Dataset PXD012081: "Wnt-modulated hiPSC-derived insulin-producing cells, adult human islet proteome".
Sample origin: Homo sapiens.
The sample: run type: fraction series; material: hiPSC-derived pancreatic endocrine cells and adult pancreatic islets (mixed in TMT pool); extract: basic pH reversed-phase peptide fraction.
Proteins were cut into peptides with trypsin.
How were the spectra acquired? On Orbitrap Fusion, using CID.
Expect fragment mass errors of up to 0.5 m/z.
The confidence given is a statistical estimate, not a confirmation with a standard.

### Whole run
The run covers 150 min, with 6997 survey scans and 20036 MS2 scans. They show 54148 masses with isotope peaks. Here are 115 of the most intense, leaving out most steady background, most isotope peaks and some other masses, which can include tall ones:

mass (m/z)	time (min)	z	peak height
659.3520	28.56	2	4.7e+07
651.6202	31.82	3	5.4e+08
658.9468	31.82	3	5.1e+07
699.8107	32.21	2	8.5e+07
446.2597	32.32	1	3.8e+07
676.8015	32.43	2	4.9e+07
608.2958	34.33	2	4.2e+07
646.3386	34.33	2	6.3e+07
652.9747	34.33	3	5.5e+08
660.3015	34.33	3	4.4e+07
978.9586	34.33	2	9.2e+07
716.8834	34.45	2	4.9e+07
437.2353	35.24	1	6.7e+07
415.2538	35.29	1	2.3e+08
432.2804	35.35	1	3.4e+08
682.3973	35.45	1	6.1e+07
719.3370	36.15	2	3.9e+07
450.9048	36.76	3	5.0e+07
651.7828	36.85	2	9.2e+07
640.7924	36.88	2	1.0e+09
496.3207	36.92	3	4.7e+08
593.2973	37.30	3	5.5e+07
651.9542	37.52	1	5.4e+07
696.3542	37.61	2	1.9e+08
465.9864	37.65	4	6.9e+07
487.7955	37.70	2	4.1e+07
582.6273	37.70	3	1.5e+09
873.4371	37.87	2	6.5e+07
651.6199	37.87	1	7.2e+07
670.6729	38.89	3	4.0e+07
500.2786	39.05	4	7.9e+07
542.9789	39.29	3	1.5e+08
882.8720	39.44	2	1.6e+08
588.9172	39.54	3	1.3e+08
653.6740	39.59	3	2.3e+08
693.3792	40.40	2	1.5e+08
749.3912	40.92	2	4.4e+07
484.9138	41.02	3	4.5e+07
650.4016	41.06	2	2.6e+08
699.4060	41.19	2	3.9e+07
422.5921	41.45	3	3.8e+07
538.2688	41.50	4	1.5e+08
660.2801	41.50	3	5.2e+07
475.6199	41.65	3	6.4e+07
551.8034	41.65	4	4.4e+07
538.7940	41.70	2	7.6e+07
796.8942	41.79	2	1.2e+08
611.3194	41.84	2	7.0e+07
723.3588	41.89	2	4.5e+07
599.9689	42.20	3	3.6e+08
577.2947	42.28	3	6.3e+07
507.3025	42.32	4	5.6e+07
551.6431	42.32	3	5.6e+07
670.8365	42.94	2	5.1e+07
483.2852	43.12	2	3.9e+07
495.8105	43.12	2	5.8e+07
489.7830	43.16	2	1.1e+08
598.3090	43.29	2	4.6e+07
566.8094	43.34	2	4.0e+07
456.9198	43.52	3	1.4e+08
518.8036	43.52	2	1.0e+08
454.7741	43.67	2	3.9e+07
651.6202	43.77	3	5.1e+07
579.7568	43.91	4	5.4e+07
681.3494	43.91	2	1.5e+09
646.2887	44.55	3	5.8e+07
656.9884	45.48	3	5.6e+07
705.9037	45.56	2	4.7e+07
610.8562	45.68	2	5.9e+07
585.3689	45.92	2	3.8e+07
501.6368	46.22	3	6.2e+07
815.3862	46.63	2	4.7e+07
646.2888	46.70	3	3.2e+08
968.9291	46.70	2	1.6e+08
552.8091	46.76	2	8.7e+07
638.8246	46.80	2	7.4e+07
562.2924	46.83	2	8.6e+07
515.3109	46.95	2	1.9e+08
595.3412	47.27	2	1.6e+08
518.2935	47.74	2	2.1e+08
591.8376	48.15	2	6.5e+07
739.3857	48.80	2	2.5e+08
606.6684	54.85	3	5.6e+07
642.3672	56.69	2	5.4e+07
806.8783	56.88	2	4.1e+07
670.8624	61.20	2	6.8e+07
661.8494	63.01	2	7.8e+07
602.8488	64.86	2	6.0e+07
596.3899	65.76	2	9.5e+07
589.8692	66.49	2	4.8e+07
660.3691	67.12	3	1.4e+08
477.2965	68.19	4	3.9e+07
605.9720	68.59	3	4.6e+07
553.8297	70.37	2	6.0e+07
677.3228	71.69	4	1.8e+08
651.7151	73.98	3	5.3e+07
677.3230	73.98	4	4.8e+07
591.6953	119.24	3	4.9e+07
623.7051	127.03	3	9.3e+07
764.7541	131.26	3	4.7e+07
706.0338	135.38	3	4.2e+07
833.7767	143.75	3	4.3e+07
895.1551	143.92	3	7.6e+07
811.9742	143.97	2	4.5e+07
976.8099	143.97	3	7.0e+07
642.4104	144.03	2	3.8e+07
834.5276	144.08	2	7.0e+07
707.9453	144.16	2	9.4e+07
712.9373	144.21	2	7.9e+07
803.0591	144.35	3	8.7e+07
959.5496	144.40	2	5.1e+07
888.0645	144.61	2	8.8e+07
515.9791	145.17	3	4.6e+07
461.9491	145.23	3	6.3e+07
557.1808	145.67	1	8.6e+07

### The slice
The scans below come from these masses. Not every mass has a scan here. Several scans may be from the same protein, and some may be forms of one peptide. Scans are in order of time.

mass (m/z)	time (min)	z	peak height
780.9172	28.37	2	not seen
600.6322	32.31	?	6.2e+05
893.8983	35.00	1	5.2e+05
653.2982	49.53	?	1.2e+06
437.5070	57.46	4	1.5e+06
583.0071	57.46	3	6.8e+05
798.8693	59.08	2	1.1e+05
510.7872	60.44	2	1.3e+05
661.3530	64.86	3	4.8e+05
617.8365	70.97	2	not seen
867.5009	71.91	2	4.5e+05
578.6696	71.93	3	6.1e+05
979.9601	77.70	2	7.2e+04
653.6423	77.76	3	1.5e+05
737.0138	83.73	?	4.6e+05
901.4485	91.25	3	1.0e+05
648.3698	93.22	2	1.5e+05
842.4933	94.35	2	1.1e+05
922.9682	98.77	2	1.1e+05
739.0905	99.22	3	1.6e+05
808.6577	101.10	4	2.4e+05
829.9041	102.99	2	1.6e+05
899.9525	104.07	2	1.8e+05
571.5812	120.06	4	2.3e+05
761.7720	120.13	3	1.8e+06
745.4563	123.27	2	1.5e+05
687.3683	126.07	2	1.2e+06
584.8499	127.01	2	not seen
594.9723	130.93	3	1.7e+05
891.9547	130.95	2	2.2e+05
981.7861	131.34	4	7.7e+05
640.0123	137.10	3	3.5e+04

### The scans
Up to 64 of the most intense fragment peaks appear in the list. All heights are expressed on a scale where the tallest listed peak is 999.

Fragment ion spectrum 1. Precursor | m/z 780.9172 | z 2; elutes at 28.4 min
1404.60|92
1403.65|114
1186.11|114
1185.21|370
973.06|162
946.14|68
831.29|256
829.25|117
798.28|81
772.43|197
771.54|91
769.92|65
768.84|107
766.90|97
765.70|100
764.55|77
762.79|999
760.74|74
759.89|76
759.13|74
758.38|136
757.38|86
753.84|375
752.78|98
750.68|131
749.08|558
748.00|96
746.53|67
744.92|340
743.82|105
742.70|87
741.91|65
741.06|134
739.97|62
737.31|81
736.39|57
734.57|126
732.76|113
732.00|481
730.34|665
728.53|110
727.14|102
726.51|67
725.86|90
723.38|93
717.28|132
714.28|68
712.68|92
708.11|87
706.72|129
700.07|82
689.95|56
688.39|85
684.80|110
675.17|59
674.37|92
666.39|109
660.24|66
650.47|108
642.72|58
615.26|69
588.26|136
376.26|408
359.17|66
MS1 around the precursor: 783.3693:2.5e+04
Top candidate: [+229.1629]-EQQDVGSPDK[+229.1629] - 99%
Peaks accounted for:
- y1, 376.26
- y3, 588.26
- y5, 732.00
- y6, 831.29
- b3, 615.26
- b4, 730.34
- b5, 829.25
- b9, 1185.21
- y5-18, 714.28
- b9 M+1, 1186.11

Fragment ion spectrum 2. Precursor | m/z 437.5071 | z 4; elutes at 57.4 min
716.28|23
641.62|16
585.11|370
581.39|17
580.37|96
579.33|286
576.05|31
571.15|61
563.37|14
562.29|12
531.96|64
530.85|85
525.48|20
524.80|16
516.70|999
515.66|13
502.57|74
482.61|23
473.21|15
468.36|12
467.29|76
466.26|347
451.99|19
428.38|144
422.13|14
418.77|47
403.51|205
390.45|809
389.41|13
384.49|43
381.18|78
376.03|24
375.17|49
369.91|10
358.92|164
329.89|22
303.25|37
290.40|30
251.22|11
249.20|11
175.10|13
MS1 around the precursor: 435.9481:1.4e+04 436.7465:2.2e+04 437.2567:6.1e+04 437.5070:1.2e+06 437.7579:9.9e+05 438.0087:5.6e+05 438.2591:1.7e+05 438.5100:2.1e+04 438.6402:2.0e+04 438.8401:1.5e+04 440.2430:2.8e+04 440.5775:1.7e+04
Top candidate: [+229.1629]-K[+229.1629]AFPEHLYQR - 99%
Peaks accounted for:
- y2, 303.25
- y3, 466.26
- y4, 579.33
- y4^2, 290.40
- y5, 716.28
- y5^2, 358.92
- b2^2, 329.89
- b3^2, 403.51
- b5^2, 516.70
- b6^2, 585.11
- b6^3, 390.45
- b7^3, 428.38
- y3 M+1, 467.29
- y4 M+1, 580.37

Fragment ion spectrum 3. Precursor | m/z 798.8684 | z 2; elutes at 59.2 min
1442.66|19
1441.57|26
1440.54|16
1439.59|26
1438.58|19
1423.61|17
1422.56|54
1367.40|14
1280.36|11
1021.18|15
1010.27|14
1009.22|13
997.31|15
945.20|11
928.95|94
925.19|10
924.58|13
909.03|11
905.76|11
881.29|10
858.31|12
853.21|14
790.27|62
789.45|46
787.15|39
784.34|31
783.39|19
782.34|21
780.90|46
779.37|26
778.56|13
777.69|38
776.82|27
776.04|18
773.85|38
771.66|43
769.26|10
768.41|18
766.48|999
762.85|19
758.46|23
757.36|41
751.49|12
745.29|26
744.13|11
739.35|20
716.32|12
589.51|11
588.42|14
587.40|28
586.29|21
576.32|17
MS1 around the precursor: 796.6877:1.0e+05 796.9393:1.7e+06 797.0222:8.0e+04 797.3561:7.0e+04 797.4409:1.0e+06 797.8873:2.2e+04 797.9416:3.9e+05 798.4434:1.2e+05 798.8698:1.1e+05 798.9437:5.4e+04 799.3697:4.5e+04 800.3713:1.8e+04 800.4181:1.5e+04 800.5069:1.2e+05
Top candidate: [+229.1629]-SMQYNGSYFDR - 90%
Peaks accounted for:
- b4, 739.35
- b10, 1422.56
- b10 M+1, 1423.61

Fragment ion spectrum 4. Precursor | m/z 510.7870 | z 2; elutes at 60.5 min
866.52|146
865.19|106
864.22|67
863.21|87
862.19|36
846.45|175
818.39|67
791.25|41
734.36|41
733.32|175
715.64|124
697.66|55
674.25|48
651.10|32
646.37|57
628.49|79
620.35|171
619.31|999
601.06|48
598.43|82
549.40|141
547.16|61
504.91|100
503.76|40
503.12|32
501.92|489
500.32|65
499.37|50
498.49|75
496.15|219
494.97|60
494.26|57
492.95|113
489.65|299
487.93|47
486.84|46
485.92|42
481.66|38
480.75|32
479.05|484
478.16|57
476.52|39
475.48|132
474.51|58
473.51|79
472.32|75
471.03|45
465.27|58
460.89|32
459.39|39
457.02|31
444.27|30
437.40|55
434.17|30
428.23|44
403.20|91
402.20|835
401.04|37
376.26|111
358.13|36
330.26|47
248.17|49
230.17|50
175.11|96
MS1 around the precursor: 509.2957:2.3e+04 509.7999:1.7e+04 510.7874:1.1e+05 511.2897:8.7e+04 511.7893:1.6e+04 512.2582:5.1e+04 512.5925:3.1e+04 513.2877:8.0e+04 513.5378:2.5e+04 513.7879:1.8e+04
Top candidate: [+229.1629]-GDFPSLR - 99%
Peaks accounted for:
- y1, 175.11
- y4, 472.32
- y5, 619.31
- b2, 402.20
- b3, 549.40
- b4, 646.37
- b5, 733.32
- b6, 846.45
- prec-18^2, 501.92
- b2 M+1, 403.20
- y5 M+1, 620.35

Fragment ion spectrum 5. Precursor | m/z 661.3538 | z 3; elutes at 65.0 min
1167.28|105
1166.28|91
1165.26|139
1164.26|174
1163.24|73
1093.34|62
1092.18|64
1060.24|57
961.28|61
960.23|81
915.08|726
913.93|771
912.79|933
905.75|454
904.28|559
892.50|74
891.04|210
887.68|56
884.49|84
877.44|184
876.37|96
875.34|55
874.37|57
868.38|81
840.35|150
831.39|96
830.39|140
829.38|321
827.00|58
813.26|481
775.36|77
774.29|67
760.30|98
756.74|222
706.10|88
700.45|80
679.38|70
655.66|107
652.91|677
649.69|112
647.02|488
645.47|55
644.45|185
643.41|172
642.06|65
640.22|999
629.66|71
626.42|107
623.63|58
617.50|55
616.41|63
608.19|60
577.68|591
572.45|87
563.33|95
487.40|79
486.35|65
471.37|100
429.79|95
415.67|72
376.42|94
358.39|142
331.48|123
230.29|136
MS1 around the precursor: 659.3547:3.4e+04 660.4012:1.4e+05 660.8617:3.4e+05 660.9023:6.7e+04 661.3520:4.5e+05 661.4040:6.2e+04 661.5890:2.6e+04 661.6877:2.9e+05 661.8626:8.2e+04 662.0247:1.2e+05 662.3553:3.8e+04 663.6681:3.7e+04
Top candidate: [+229.1629]-QLTQEMMTEK[+229.1629]ER - 99%
Peaks accounted for:
- y3^2, 331.48
- y7^2, 577.68
- y8^2, 642.06
- y9^2, 706.10
- y10^2, 756.74
- y11^2, 813.26
- b1, 358.39
- b2, 471.37
- b3, 572.45
- b4, 700.45
- b5, 829.38
- b10^2, 840.35
- b11^2, 904.28
- y3-18, 643.41
- y5-17, 874.37
- prec-18^3, 655.66
- b5 M+1, 830.39

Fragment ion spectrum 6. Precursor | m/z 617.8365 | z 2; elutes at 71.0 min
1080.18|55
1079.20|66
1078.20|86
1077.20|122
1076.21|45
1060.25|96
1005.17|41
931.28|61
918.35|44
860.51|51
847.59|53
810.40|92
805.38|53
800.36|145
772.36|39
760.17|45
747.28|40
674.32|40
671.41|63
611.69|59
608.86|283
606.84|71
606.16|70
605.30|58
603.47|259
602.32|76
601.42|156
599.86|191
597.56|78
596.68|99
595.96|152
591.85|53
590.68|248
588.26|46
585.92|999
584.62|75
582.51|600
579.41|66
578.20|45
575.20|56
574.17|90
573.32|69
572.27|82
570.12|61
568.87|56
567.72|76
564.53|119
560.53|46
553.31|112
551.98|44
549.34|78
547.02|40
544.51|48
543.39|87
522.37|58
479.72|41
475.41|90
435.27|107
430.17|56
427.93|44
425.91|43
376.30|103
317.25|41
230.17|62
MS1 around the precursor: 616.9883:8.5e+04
Top candidate: [+229.1629]-SILQEMER - 90%
Peaks accounted for:
- y3, 435.27
- y6, 805.38
- y7, 918.35
- b1, 317.25
- b2, 430.17
- b3, 543.39
- b4, 671.41
- b5, 800.36
- y5-18, 674.32
- prec-18^2, 608.86

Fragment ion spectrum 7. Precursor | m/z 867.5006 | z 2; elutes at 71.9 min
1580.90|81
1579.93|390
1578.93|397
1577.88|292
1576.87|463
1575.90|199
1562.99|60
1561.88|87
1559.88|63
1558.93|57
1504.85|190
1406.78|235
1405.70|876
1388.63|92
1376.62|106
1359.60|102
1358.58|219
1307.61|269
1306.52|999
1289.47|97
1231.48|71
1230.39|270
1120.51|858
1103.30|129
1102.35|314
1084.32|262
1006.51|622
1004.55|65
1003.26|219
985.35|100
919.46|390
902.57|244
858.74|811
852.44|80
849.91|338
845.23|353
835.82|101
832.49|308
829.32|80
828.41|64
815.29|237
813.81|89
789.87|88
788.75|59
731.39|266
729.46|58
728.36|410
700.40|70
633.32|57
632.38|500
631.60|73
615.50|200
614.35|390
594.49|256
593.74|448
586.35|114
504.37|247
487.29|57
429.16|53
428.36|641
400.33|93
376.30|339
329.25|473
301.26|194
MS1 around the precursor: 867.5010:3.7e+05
Top candidate: [+229.1629]-VVWNSSTVQQK[+229.1629] - 99%
Peaks accounted for:
- y1, 376.30
- y2, 504.37
- y3, 632.38
- y4, 731.39
- y5, 832.49
- y6, 919.46
- y7, 1006.51
- y8, 1120.51
- y9, 1306.52
- y10, 1405.70
- b1, 329.25
- b2, 428.36
- b3, 614.35
- b4, 728.36
- b5, 815.29
- b6, 902.57
- b10, 1358.58
- y2-17, 487.29
- y10-17, 1388.63
- a1, 301.26
- a2, 400.33
- a3, 586.35
- a4, 700.40
- prec-18^2, 858.74
- b2 M+1, 429.16
- b3 M+1, 615.50
- y3 M+1, 633.32
- b4 M+1, 729.46
- y9 M+1, 1307.61
- b10 M+1, 1359.60
- y10 M+1, 1406.78

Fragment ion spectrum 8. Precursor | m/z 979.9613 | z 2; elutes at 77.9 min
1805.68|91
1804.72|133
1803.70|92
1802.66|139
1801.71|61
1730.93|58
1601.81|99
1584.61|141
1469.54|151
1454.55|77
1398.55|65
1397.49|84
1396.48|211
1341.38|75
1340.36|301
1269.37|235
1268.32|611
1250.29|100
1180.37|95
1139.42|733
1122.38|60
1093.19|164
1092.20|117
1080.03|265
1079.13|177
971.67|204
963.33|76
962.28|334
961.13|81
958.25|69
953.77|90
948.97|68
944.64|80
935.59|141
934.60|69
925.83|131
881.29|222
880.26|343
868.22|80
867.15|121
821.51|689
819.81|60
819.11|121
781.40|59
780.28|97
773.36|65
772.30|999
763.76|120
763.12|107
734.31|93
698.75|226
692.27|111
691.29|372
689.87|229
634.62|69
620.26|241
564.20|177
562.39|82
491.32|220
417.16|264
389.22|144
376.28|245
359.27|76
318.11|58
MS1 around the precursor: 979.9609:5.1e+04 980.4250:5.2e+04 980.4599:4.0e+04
Top candidate: [+229.1629]-EFC[+57.0215]NSPDC[+57.0215]SAWK[+229.1629] - 90%
Peaks accounted for:
- y1, 376.28
- y2, 562.39
- y5, 880.26
- y7, 1092.20
- b4, 780.28
- b5, 867.15
- b7, 1079.13
- b4-17, 763.12
- prec-17^2, 971.67
- b4 M+1, 781.40
- b5 M+1, 868.22
- y5 M+1, 881.29

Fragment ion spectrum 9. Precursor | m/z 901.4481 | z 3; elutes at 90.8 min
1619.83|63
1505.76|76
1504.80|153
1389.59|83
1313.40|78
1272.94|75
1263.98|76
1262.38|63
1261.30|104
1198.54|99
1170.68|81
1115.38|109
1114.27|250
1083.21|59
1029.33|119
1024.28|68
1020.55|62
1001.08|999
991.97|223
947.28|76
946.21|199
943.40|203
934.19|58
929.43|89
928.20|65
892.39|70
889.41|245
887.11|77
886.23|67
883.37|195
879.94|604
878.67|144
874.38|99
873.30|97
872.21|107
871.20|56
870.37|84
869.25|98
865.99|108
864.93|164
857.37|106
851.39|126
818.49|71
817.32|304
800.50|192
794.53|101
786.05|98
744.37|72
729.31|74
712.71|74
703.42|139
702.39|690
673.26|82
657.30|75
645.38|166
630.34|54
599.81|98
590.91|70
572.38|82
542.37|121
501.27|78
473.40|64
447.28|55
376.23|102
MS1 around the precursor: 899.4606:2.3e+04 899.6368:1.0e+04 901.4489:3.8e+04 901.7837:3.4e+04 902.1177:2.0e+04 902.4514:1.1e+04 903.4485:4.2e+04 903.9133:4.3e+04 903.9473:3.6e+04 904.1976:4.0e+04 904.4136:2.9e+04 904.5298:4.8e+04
Top candidate: [+229.1629]-DQVTAQEIFQDN[+0.9840]HEDGPTAK[+229.1629] - 98%
Peaks accounted for:
- y1, 376.23
- y2, 447.28
- y4, 645.38
- y5, 702.39
- y6, 817.32
- y7, 946.21
- y8, 1083.21
- y8^2, 542.37
- y9, 1198.54
- y9^2, 599.81
- y10, 1313.40
- y10^2, 657.30
- y12^2, 794.53
- y13^2, 851.39
- b3, 572.38
- b4, 673.26
- b6, 872.21
- b8, 1114.27
- b9, 1261.30
- b10, 1389.59
- b11, 1504.80
- b12, 1619.83
- b13^2, 878.67
- b14^2, 943.40
- b15^2, 1001.08
- b16^2, 1029.33
- y7-18, 928.20
- y7-17, 929.43
- b14-18^2, 934.19
- b15-18^2, 991.97
- y5 M+1, 703.42
- y6 M+1, 818.49
- y7 M+1, 947.28
- b9 M+1, 1262.38
- b11 M+1, 1505.76

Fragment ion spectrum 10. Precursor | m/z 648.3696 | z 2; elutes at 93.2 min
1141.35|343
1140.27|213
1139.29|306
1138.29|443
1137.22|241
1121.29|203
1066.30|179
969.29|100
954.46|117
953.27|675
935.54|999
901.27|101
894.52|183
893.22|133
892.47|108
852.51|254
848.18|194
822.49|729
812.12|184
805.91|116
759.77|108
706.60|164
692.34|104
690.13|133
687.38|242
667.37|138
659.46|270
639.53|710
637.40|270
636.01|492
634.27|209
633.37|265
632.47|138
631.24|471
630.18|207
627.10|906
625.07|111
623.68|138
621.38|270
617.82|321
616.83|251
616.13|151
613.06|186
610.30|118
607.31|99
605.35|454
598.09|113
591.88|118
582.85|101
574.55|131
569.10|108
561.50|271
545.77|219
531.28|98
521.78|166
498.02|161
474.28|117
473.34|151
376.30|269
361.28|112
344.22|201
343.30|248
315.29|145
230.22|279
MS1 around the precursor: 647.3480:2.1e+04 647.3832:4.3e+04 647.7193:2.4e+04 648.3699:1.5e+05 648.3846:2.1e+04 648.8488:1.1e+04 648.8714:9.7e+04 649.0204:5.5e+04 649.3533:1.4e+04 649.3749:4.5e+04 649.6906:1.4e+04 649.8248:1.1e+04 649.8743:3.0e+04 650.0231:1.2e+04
Top candidate: [+229.1629]-LTSQYIWR - 99%
Peaks accounted for:
- y2, 361.28
- y3, 474.28
- y4, 637.40
- y6, 852.51
- b1, 343.30
- b3, 531.28
- b4, 659.46
- b5, 822.49
- b6, 935.54
- a1, 315.29
- prec-18^2, 639.53

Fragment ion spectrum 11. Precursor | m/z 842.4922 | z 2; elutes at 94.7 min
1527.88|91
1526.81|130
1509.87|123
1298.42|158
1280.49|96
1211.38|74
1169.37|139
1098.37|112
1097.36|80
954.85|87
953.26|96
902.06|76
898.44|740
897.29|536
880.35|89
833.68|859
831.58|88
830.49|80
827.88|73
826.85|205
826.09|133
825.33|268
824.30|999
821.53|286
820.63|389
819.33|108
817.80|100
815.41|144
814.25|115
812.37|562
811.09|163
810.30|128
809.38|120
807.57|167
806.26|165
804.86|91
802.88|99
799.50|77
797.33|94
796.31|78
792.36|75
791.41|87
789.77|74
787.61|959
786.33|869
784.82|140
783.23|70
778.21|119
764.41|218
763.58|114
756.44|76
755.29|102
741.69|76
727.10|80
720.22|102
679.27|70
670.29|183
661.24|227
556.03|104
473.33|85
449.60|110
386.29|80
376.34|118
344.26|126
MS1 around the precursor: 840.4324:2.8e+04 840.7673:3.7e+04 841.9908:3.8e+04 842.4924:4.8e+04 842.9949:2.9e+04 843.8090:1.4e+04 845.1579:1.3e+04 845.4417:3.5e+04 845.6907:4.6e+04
Top candidate: [+229.1629]-REAPVDVLTQIGR picked at isotope +1 - 75% or [+229.1629]-REAPVDVLTQ[+0.9840]IGR - 20%
Peaks accounted for, taking the likeliest candidate:
- y4, 473.33
- y6^2, 344.26
- y7, 786.33
- b1, 386.29
- b6, 897.29
- b5-18, 764.41
- b6-17, 880.35

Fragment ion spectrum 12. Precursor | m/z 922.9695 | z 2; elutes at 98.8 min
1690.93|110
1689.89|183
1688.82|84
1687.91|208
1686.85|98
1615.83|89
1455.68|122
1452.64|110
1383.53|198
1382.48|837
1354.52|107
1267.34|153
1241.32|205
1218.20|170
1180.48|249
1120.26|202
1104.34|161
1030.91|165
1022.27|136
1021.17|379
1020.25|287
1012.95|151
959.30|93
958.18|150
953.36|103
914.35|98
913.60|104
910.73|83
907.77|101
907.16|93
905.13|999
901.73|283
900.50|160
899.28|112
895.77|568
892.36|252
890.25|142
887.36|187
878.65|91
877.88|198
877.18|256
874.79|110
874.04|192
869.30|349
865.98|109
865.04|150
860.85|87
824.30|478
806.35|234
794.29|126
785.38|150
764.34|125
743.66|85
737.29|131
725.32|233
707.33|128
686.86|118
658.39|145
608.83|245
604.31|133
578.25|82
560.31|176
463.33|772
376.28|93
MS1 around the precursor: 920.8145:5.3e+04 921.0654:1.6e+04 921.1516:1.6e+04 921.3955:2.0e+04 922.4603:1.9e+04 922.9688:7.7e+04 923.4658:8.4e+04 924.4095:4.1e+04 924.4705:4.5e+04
Top candidate: [+229.1629]-C[+57.0215]TLC[+57.0215]QEVFDSK[+229.1629] - 99%
Peaks accounted for:
- y1, 376.28
- y2, 463.33
- y3, 578.25
- y4, 725.32
- y5, 824.30
- y6, 953.36
- y8, 1241.32
- y9, 1354.52
- y10, 1455.68
- b3, 604.31
- b4, 764.34
- b5, 892.36
- b6, 1021.17
- b7, 1120.26
- b8, 1267.34
- b9, 1382.48
- y4-18, 707.33
- y5-18, 806.35
- b6 M+1, 1022.27
- b9 M+1, 1383.53

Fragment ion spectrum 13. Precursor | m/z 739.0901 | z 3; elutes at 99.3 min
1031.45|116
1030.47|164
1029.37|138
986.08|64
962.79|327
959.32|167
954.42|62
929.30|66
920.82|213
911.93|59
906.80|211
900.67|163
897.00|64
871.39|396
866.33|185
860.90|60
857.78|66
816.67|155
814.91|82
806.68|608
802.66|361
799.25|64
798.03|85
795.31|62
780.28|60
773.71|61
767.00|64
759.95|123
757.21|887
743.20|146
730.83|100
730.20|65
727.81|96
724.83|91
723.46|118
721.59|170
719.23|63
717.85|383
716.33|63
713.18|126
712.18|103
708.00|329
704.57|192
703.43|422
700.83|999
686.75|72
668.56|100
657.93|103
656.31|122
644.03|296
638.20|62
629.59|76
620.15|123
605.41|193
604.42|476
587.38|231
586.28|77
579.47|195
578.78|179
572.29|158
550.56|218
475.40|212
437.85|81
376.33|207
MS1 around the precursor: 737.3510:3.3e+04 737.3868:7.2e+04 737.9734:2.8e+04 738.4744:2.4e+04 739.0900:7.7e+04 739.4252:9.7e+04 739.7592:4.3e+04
Top candidate: [+229.1629]-K[+229.1629]PYPD[-18.0106]DENLVEVK[+229.1629] - 70% or [+229.1629]-K[+229.1629]PYPDD[-18.0106]ENLVEVK[+229.1629] - 10%
Peaks accounted for, taking the likeliest candidate:
- y1, 376.33
- y2, 475.40
- y3, 604.42
- y4, 703.43
- y5, 816.67
- y12^2, 814.91
- b8^2, 700.83
- b9^2, 757.21
- b10^2, 806.68
- b11^2, 871.39
- b12^2, 920.82
- b6^2 or y8-18^2, 578.78
- b1 or y3-17, 587.38
- y3 M+1, 605.41
- y4 M+1, 704.57

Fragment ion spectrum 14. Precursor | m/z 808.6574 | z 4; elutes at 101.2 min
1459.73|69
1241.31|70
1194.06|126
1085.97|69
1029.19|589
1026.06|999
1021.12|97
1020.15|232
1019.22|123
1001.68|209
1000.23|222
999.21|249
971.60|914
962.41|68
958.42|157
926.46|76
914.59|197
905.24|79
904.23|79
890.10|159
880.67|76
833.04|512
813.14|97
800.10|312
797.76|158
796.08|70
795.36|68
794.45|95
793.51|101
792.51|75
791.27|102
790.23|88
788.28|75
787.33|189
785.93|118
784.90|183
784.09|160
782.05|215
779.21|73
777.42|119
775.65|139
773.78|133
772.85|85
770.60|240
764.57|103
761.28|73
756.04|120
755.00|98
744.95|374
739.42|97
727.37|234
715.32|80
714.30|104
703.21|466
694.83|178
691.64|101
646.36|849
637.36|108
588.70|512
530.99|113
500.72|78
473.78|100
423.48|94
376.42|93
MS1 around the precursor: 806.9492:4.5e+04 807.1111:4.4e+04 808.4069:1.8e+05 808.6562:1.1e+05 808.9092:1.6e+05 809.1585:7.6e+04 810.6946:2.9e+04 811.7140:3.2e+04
Top candidate: [+229.1629]-EK[+229.1629]ETNDDNYGPGPSLRPPN[+0.9840]VAC[+57.0215]WR - 70%
Peaks accounted for:
- y8^2, 500.72
- y12^2, 727.37
- y13^2, 756.04
- y15^2, 833.04
- y16^2, 914.59
- y17^2, 971.60
- y18^2, 1029.19
- y21^2, 1194.06
- b3^2, 423.48
- b4^2, 473.78
- b6^2, 588.70
- b8^2, 703.21
- b10^2, 813.14
- b12^2, 890.10
- b16^3, 744.95
- b17^3, 777.42
- y17-18^2, 962.41
- y18-18^2 or b23^3, 1020.15

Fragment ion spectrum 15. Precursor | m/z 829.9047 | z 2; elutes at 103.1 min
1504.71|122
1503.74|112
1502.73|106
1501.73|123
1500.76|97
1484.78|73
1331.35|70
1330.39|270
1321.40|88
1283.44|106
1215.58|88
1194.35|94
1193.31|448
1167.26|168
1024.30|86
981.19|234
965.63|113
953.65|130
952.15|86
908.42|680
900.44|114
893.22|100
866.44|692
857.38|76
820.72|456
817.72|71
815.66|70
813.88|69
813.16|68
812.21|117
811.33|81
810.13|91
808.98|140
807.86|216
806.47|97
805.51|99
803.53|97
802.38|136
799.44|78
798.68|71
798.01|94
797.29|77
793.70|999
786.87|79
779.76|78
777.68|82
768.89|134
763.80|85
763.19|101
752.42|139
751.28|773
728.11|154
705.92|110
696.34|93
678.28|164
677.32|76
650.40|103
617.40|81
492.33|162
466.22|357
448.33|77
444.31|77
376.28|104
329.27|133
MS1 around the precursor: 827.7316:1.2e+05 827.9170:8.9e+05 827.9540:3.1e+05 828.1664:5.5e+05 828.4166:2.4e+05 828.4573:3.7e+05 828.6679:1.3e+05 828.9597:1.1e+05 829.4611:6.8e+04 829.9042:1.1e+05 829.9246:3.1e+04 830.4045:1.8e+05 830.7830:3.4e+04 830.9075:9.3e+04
Top candidate: [+229.1629]-VYWN[+0.9840]DGLDQYR - 99%
Peaks accounted for:
- y3, 466.22
- y6, 751.28
- y6^2, 376.28
- y7, 866.44
- y8, 981.19
- y9, 1167.26
- y10, 1330.39
- b1, 329.27
- b2, 492.33
- b3, 678.28
- b4, 793.70
- b5, 908.42
- b6, 965.63
- b8, 1193.31
- b10, 1484.78
- y3-18, 448.33
- y5-17, 677.32
- a3, 650.40
- prec-18^2, 820.72
- y6 M+1, 752.42
- b8 M+1, 1194.35
- y10 M+1, 1331.35

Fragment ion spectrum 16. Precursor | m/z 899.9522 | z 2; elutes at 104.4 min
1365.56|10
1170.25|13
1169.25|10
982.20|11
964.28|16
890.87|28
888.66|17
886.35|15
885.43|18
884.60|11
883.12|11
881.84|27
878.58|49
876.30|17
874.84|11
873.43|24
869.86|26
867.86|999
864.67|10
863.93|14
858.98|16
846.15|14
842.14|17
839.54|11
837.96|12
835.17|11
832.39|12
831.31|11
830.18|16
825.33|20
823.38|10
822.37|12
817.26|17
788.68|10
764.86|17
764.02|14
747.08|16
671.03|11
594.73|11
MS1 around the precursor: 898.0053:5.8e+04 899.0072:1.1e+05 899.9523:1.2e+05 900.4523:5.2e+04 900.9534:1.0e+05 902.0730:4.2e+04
Top candidate: [+229.1629]-C[+57.0215]GQM[+15.9949]IFAQALVC[+57.0215]R - 90%
Peaks accounted for:
- prec-18^2, 890.87

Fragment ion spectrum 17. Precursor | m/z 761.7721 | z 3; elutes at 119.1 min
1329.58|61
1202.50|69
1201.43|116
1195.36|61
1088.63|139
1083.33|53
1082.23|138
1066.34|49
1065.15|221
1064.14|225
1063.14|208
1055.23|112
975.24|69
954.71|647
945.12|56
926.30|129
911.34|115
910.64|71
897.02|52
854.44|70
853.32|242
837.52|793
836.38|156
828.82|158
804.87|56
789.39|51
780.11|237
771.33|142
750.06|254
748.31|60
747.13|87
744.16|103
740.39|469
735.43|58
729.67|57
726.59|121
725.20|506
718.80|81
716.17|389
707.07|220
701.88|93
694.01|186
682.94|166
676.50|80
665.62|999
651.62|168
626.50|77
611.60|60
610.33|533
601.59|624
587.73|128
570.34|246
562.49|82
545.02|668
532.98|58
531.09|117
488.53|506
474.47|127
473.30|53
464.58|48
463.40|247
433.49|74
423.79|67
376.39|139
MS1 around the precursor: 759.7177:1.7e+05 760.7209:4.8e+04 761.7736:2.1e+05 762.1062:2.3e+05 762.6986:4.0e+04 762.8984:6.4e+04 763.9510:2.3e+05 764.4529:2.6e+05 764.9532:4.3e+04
Top candidate: [+229.1629]-K[+229.1629]MQELLQTQDFSK[+229.1629] - 99%
Peaks accounted for:
- y1, 376.39
- y2, 463.40
- y3, 610.33
- y4, 725.20
- y5, 853.32
- b3^2, 423.79
- b4^2, 488.53
- b5, 1088.63
- b5^2, 545.02
- b6^2, 601.59
- b7, 1329.58
- b7^2, 665.62
- b8^2, 716.17
- b9^2, 780.11
- b10^2, 837.52
- b11^2, 911.34
- b12^2, 954.71
- y5-17, 836.38
- y7-18^2, 532.98
- b8-18^2, 707.07
- y2 M+1, 464.58
- y5 M+1, 854.44

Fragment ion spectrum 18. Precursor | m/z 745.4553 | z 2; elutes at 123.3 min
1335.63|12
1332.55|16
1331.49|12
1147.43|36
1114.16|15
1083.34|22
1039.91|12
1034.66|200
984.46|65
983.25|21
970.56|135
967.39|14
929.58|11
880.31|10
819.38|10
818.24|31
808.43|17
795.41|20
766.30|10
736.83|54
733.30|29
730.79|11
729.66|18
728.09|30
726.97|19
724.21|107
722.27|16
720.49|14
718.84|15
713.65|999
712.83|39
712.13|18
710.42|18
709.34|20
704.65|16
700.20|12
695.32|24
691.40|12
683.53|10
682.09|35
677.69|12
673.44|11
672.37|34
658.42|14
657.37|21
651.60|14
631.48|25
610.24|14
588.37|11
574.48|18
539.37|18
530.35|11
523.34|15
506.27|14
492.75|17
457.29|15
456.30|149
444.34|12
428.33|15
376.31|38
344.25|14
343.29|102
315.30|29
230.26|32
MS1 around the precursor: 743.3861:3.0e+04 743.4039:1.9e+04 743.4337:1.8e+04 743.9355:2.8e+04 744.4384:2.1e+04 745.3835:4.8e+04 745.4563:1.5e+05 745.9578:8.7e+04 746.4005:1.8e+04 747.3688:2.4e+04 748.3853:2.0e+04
Top candidate: [+229.1629]-IIPEITAM[+15.9949]K[+229.1629] - 99%
Peaks accounted for:
- y1, 376.31
- y4, 695.32
- y7, 1034.66
- y8, 1147.43
- b1, 343.29
- b2, 456.30
- b5, 795.41
- a1, 315.30
- b2 M+1, 457.29

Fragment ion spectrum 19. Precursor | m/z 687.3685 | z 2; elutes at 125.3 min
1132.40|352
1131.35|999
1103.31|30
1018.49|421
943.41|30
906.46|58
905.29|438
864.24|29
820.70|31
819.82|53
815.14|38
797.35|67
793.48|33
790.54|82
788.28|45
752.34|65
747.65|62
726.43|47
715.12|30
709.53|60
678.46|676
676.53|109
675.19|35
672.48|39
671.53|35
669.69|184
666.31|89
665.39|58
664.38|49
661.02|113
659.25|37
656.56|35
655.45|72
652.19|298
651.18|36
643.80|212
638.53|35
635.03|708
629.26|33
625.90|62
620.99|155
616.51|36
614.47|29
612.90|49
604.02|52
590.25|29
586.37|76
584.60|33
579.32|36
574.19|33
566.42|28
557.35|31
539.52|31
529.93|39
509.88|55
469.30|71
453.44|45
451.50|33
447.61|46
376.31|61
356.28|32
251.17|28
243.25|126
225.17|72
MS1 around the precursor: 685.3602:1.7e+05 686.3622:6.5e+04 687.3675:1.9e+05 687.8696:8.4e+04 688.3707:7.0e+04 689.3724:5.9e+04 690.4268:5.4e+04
Top candidate: [+229.1629]-INEGFDLLHS - 99%
Peaks accounted for:
- y2, 243.25
- y3, 356.28
- y4, 469.30
- y7, 788.28
- b3, 586.37
- b5, 790.54
- b6, 905.29
- b7, 1018.49
- b9^2, 635.03
- y2-18, 225.17
- y5-18, 566.42
- prec-18^2, 678.46
- b6 M+1, 906.46

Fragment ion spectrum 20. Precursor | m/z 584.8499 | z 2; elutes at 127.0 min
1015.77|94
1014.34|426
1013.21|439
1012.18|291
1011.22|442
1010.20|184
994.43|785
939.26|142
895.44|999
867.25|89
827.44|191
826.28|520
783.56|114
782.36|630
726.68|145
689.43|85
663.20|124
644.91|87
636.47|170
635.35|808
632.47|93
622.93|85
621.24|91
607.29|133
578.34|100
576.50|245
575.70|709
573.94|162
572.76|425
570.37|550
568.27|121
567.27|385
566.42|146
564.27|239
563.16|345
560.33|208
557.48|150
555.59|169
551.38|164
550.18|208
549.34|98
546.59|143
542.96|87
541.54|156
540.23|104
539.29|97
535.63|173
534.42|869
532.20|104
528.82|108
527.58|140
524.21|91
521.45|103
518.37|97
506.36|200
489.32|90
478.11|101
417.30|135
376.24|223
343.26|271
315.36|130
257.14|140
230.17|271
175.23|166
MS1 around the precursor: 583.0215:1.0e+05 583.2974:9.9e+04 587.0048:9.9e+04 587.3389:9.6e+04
Top candidate: [+229.1629]-LYEFIVR - 99%
Peaks accounted for:
- y1, 175.23
- y4, 534.42
- y5, 663.20
- y6, 826.28
- b1, 343.26
- b2, 506.36
- b3, 635.35
- b4, 782.36
- b5, 895.44
- b6, 994.43
- y2-17, 257.14
- a1, 315.36
- a3, 607.29
- prec-18^2, 575.70
- b3 M+1, 636.47
- b4 M+1, 783.56
- y6 M+1, 827.44

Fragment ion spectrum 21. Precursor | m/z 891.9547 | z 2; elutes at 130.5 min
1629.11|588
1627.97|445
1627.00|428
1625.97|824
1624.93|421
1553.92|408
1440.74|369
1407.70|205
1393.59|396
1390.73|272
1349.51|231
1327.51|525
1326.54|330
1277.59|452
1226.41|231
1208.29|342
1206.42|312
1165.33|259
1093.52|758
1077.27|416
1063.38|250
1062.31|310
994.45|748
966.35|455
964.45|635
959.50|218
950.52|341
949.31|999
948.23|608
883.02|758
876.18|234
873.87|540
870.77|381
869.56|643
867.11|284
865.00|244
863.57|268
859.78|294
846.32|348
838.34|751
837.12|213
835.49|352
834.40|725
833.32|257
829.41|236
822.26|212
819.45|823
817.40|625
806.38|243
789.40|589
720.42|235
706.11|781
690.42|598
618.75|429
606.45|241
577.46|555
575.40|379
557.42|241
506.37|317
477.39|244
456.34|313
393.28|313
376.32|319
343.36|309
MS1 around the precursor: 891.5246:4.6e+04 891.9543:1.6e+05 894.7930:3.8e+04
Top candidate: [+229.1629]-C[+57.0215]GQMIFAQALVC[+57.0215]R - 99%
Peaks accounted for:
- y7, 817.40
- y8, 964.45
- y9, 1077.27
- y10, 1208.29
- y12, 1393.59
- b3, 575.40
- b4, 706.11
- b5, 819.45
- b6, 966.35
- b8, 1165.33
- b10, 1349.51
- b3-18, 557.42
- prec-18^2, 883.02

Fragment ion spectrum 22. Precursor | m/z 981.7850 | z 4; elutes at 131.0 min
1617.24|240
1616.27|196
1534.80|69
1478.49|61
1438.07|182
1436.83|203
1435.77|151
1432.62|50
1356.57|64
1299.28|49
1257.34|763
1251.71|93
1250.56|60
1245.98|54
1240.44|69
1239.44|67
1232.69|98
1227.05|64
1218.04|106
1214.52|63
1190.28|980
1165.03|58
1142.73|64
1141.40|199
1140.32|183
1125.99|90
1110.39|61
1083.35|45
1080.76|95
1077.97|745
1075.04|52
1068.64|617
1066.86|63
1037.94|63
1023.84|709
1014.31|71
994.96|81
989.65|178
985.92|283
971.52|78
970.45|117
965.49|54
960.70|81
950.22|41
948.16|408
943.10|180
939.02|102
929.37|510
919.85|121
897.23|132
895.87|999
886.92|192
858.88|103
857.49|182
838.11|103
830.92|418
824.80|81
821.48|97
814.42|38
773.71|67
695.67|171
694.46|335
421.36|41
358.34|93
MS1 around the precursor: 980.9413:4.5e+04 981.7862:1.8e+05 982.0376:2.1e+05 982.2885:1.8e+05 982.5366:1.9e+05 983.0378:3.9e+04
Top candidate: [+229.1629]-QPTEEEASSK[+229.1629]EDSAPSK[+229.1629]PVVGIIYPPPEVR - 99%
Peaks accounted for:
- y6, 694.46
- y7, 857.49
- y8, 970.45
- y13, 1435.77
- y14^2, 897.23
- y19^2, 1125.99
- y20^2, 1190.28
- y24^3, 994.96
- y26^3, 1080.76
- b1, 358.34
- b5, 814.42
- b10^2, 773.71
- b11^2, 838.11
- b13^2, 939.02
- b16^2, 1066.86
- b17^3, 830.92
- b21^3, 948.16
- b22^3, 985.92
- b23^2, 1534.80
- b24^2, 1616.27
- b24^3, 1077.97
- b28^3, 1218.04
- b19^3 or b12^2, 895.87
- y8 M+1, 971.52

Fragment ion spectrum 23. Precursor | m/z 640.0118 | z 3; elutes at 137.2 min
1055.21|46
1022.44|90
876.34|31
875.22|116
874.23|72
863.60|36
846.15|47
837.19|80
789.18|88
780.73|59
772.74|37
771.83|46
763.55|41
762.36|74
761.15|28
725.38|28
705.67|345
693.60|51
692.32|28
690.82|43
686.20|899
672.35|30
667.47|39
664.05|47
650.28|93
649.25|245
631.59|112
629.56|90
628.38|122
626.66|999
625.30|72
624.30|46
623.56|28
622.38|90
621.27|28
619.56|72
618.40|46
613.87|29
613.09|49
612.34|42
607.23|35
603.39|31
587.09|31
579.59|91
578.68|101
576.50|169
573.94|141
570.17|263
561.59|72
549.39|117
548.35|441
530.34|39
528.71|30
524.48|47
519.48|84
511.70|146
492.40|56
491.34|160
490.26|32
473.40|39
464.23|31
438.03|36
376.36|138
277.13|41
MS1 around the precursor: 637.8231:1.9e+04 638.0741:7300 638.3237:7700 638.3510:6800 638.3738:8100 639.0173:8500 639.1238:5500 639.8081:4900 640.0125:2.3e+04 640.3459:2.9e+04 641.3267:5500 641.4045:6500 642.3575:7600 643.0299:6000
Top candidate: [+229.1629]-EYDGFTITITGDK[+229.1629] - 99%
Peaks accounted for:
- y1, 376.36
- y2, 491.34
- y3, 548.35
- y4, 649.25
- y5, 762.36
- y6, 863.60
- y9^2, 613.09
- b8^2, 578.68
- b10^2, 686.20
- y2-18, 473.40
- b7-18^2, 519.48
- b9-18^2, 626.66
- b11-18^2, 705.67
- y2 M+1, 492.40
- y3 M+1, 549.39
- y4 M+1, 650.28
- y5 M+1, 763.55

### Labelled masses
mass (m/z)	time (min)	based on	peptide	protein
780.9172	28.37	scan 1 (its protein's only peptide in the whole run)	[+229.1629]-EQQDVGSPDK[+229.1629]	WNK2 (rests on one peptide)
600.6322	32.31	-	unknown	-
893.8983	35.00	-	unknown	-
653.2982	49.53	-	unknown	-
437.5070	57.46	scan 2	[+229.1629]-K[+229.1629]AFPEHLYQR	CRMP1
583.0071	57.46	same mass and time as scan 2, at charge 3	[+229.1629]-K[+229.1629]AFPEHLYQR	CRMP1
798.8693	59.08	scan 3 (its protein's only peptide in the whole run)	[+229.1629]-SMQYNGSYFDR	DFFB (rests on one peptide)
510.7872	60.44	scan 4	[+229.1629]-GDFPSLR	EHD1 (or a close relative)
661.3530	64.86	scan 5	[+229.1629]-QLTQEMMTEK[+229.1629]ER	KTN1
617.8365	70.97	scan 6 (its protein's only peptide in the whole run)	[+229.1629]-SILQEMER	THUMPD2 (rests on one peptide)
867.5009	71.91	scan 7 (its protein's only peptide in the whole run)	[+229.1629]-VVWNSSTVQQK[+229.1629]	ZMYND8 (or a close relative) (rests on one peptide)
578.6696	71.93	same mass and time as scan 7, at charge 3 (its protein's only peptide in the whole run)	[+229.1629]-VVWNSSTVQQK[+229.1629]	ZMYND8 (or a close relative) (rests on one peptide)
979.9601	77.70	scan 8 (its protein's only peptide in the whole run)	[+229.1629]-EFC[+57.0215]NSPDC[+57.0215]SAWK[+229.1629]	NEMP1 (rests on one peptide)
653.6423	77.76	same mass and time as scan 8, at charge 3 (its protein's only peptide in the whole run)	[+229.1629]-EFC[+57.0215]NSPDC[+57.0215]SAWK[+229.1629]	NEMP1 (rests on one peptide)
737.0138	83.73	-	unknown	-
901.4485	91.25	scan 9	[+229.1629]-DQVTAQEIFQDN[+0.9840]HEDGPTAK[+229.1629]	XRCC5
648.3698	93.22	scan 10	[+229.1629]-LTSQYIWR	HPS3
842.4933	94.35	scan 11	[+229.1629]-REAPVDVLTQIGR picked at isotope +1 (uncertain)	TMEM109
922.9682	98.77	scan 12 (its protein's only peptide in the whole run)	[+229.1629]-C[+57.0215]TLC[+57.0215]QEVFDSK[+229.1629]	ZNF521 (or a close relative) (rests on one peptide)
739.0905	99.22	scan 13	[+229.1629]-K[+229.1629]PYPD[-18.0106]DENLVEVK[+229.1629] (uncertain)	NPEPPS (or a close relative), if the peptide is right
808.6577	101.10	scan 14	[+229.1629]-EK[+229.1629]ETNDDNYGPGPSLRPPN[+0.9840]VAC[+57.0215]WR (uncertain)	PRRC2C, if the peptide is right
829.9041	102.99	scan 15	[+229.1629]-VYWN[+0.9840]DGLDQYR	PAPSS1
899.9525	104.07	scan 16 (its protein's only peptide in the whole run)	[+229.1629]-C[+57.0215]GQM[+15.9949]IFAQALVC[+57.0215]R	ATG4B (rests on one peptide)
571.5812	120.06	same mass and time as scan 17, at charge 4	[+229.1629]-K[+229.1629]MQELLQTQDFSK[+229.1629]	EHD1
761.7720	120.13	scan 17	[+229.1629]-K[+229.1629]MQELLQTQDFSK[+229.1629]	EHD1
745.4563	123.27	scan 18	[+229.1629]-IIPEITAM[+15.9949]K[+229.1629]	TOP2B
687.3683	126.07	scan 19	[+229.1629]-INEGFDLLHS	ADH1B (or a close relative)
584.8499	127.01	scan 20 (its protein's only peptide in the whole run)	[+229.1629]-LYEFIVR	TOP3A (rests on one peptide)
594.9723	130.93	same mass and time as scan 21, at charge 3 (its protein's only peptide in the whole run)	[+229.1629]-C[+57.0215]GQMIFAQALVC[+57.0215]R	ATG4B (rests on one peptide)
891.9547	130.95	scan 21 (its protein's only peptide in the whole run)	[+229.1629]-C[+57.0215]GQMIFAQALVC[+57.0215]R	ATG4B (rests on one peptide)
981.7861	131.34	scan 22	[+229.1629]-QPTEEEASSK[+229.1629]EDSAPSK[+229.1629]PVVGIIYPPPEVR	SF3A1
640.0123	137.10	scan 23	[+229.1629]-EYDGFTITITGDK[+229.1629]	TTC13

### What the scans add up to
- Scans 4 and 17: 2 peptides of EH domain-containing protein 1 (EHD1, Q9H4M9). These scans cover residues 351-370 of its 534 residues. 1 of the peptides could also come from a close relative.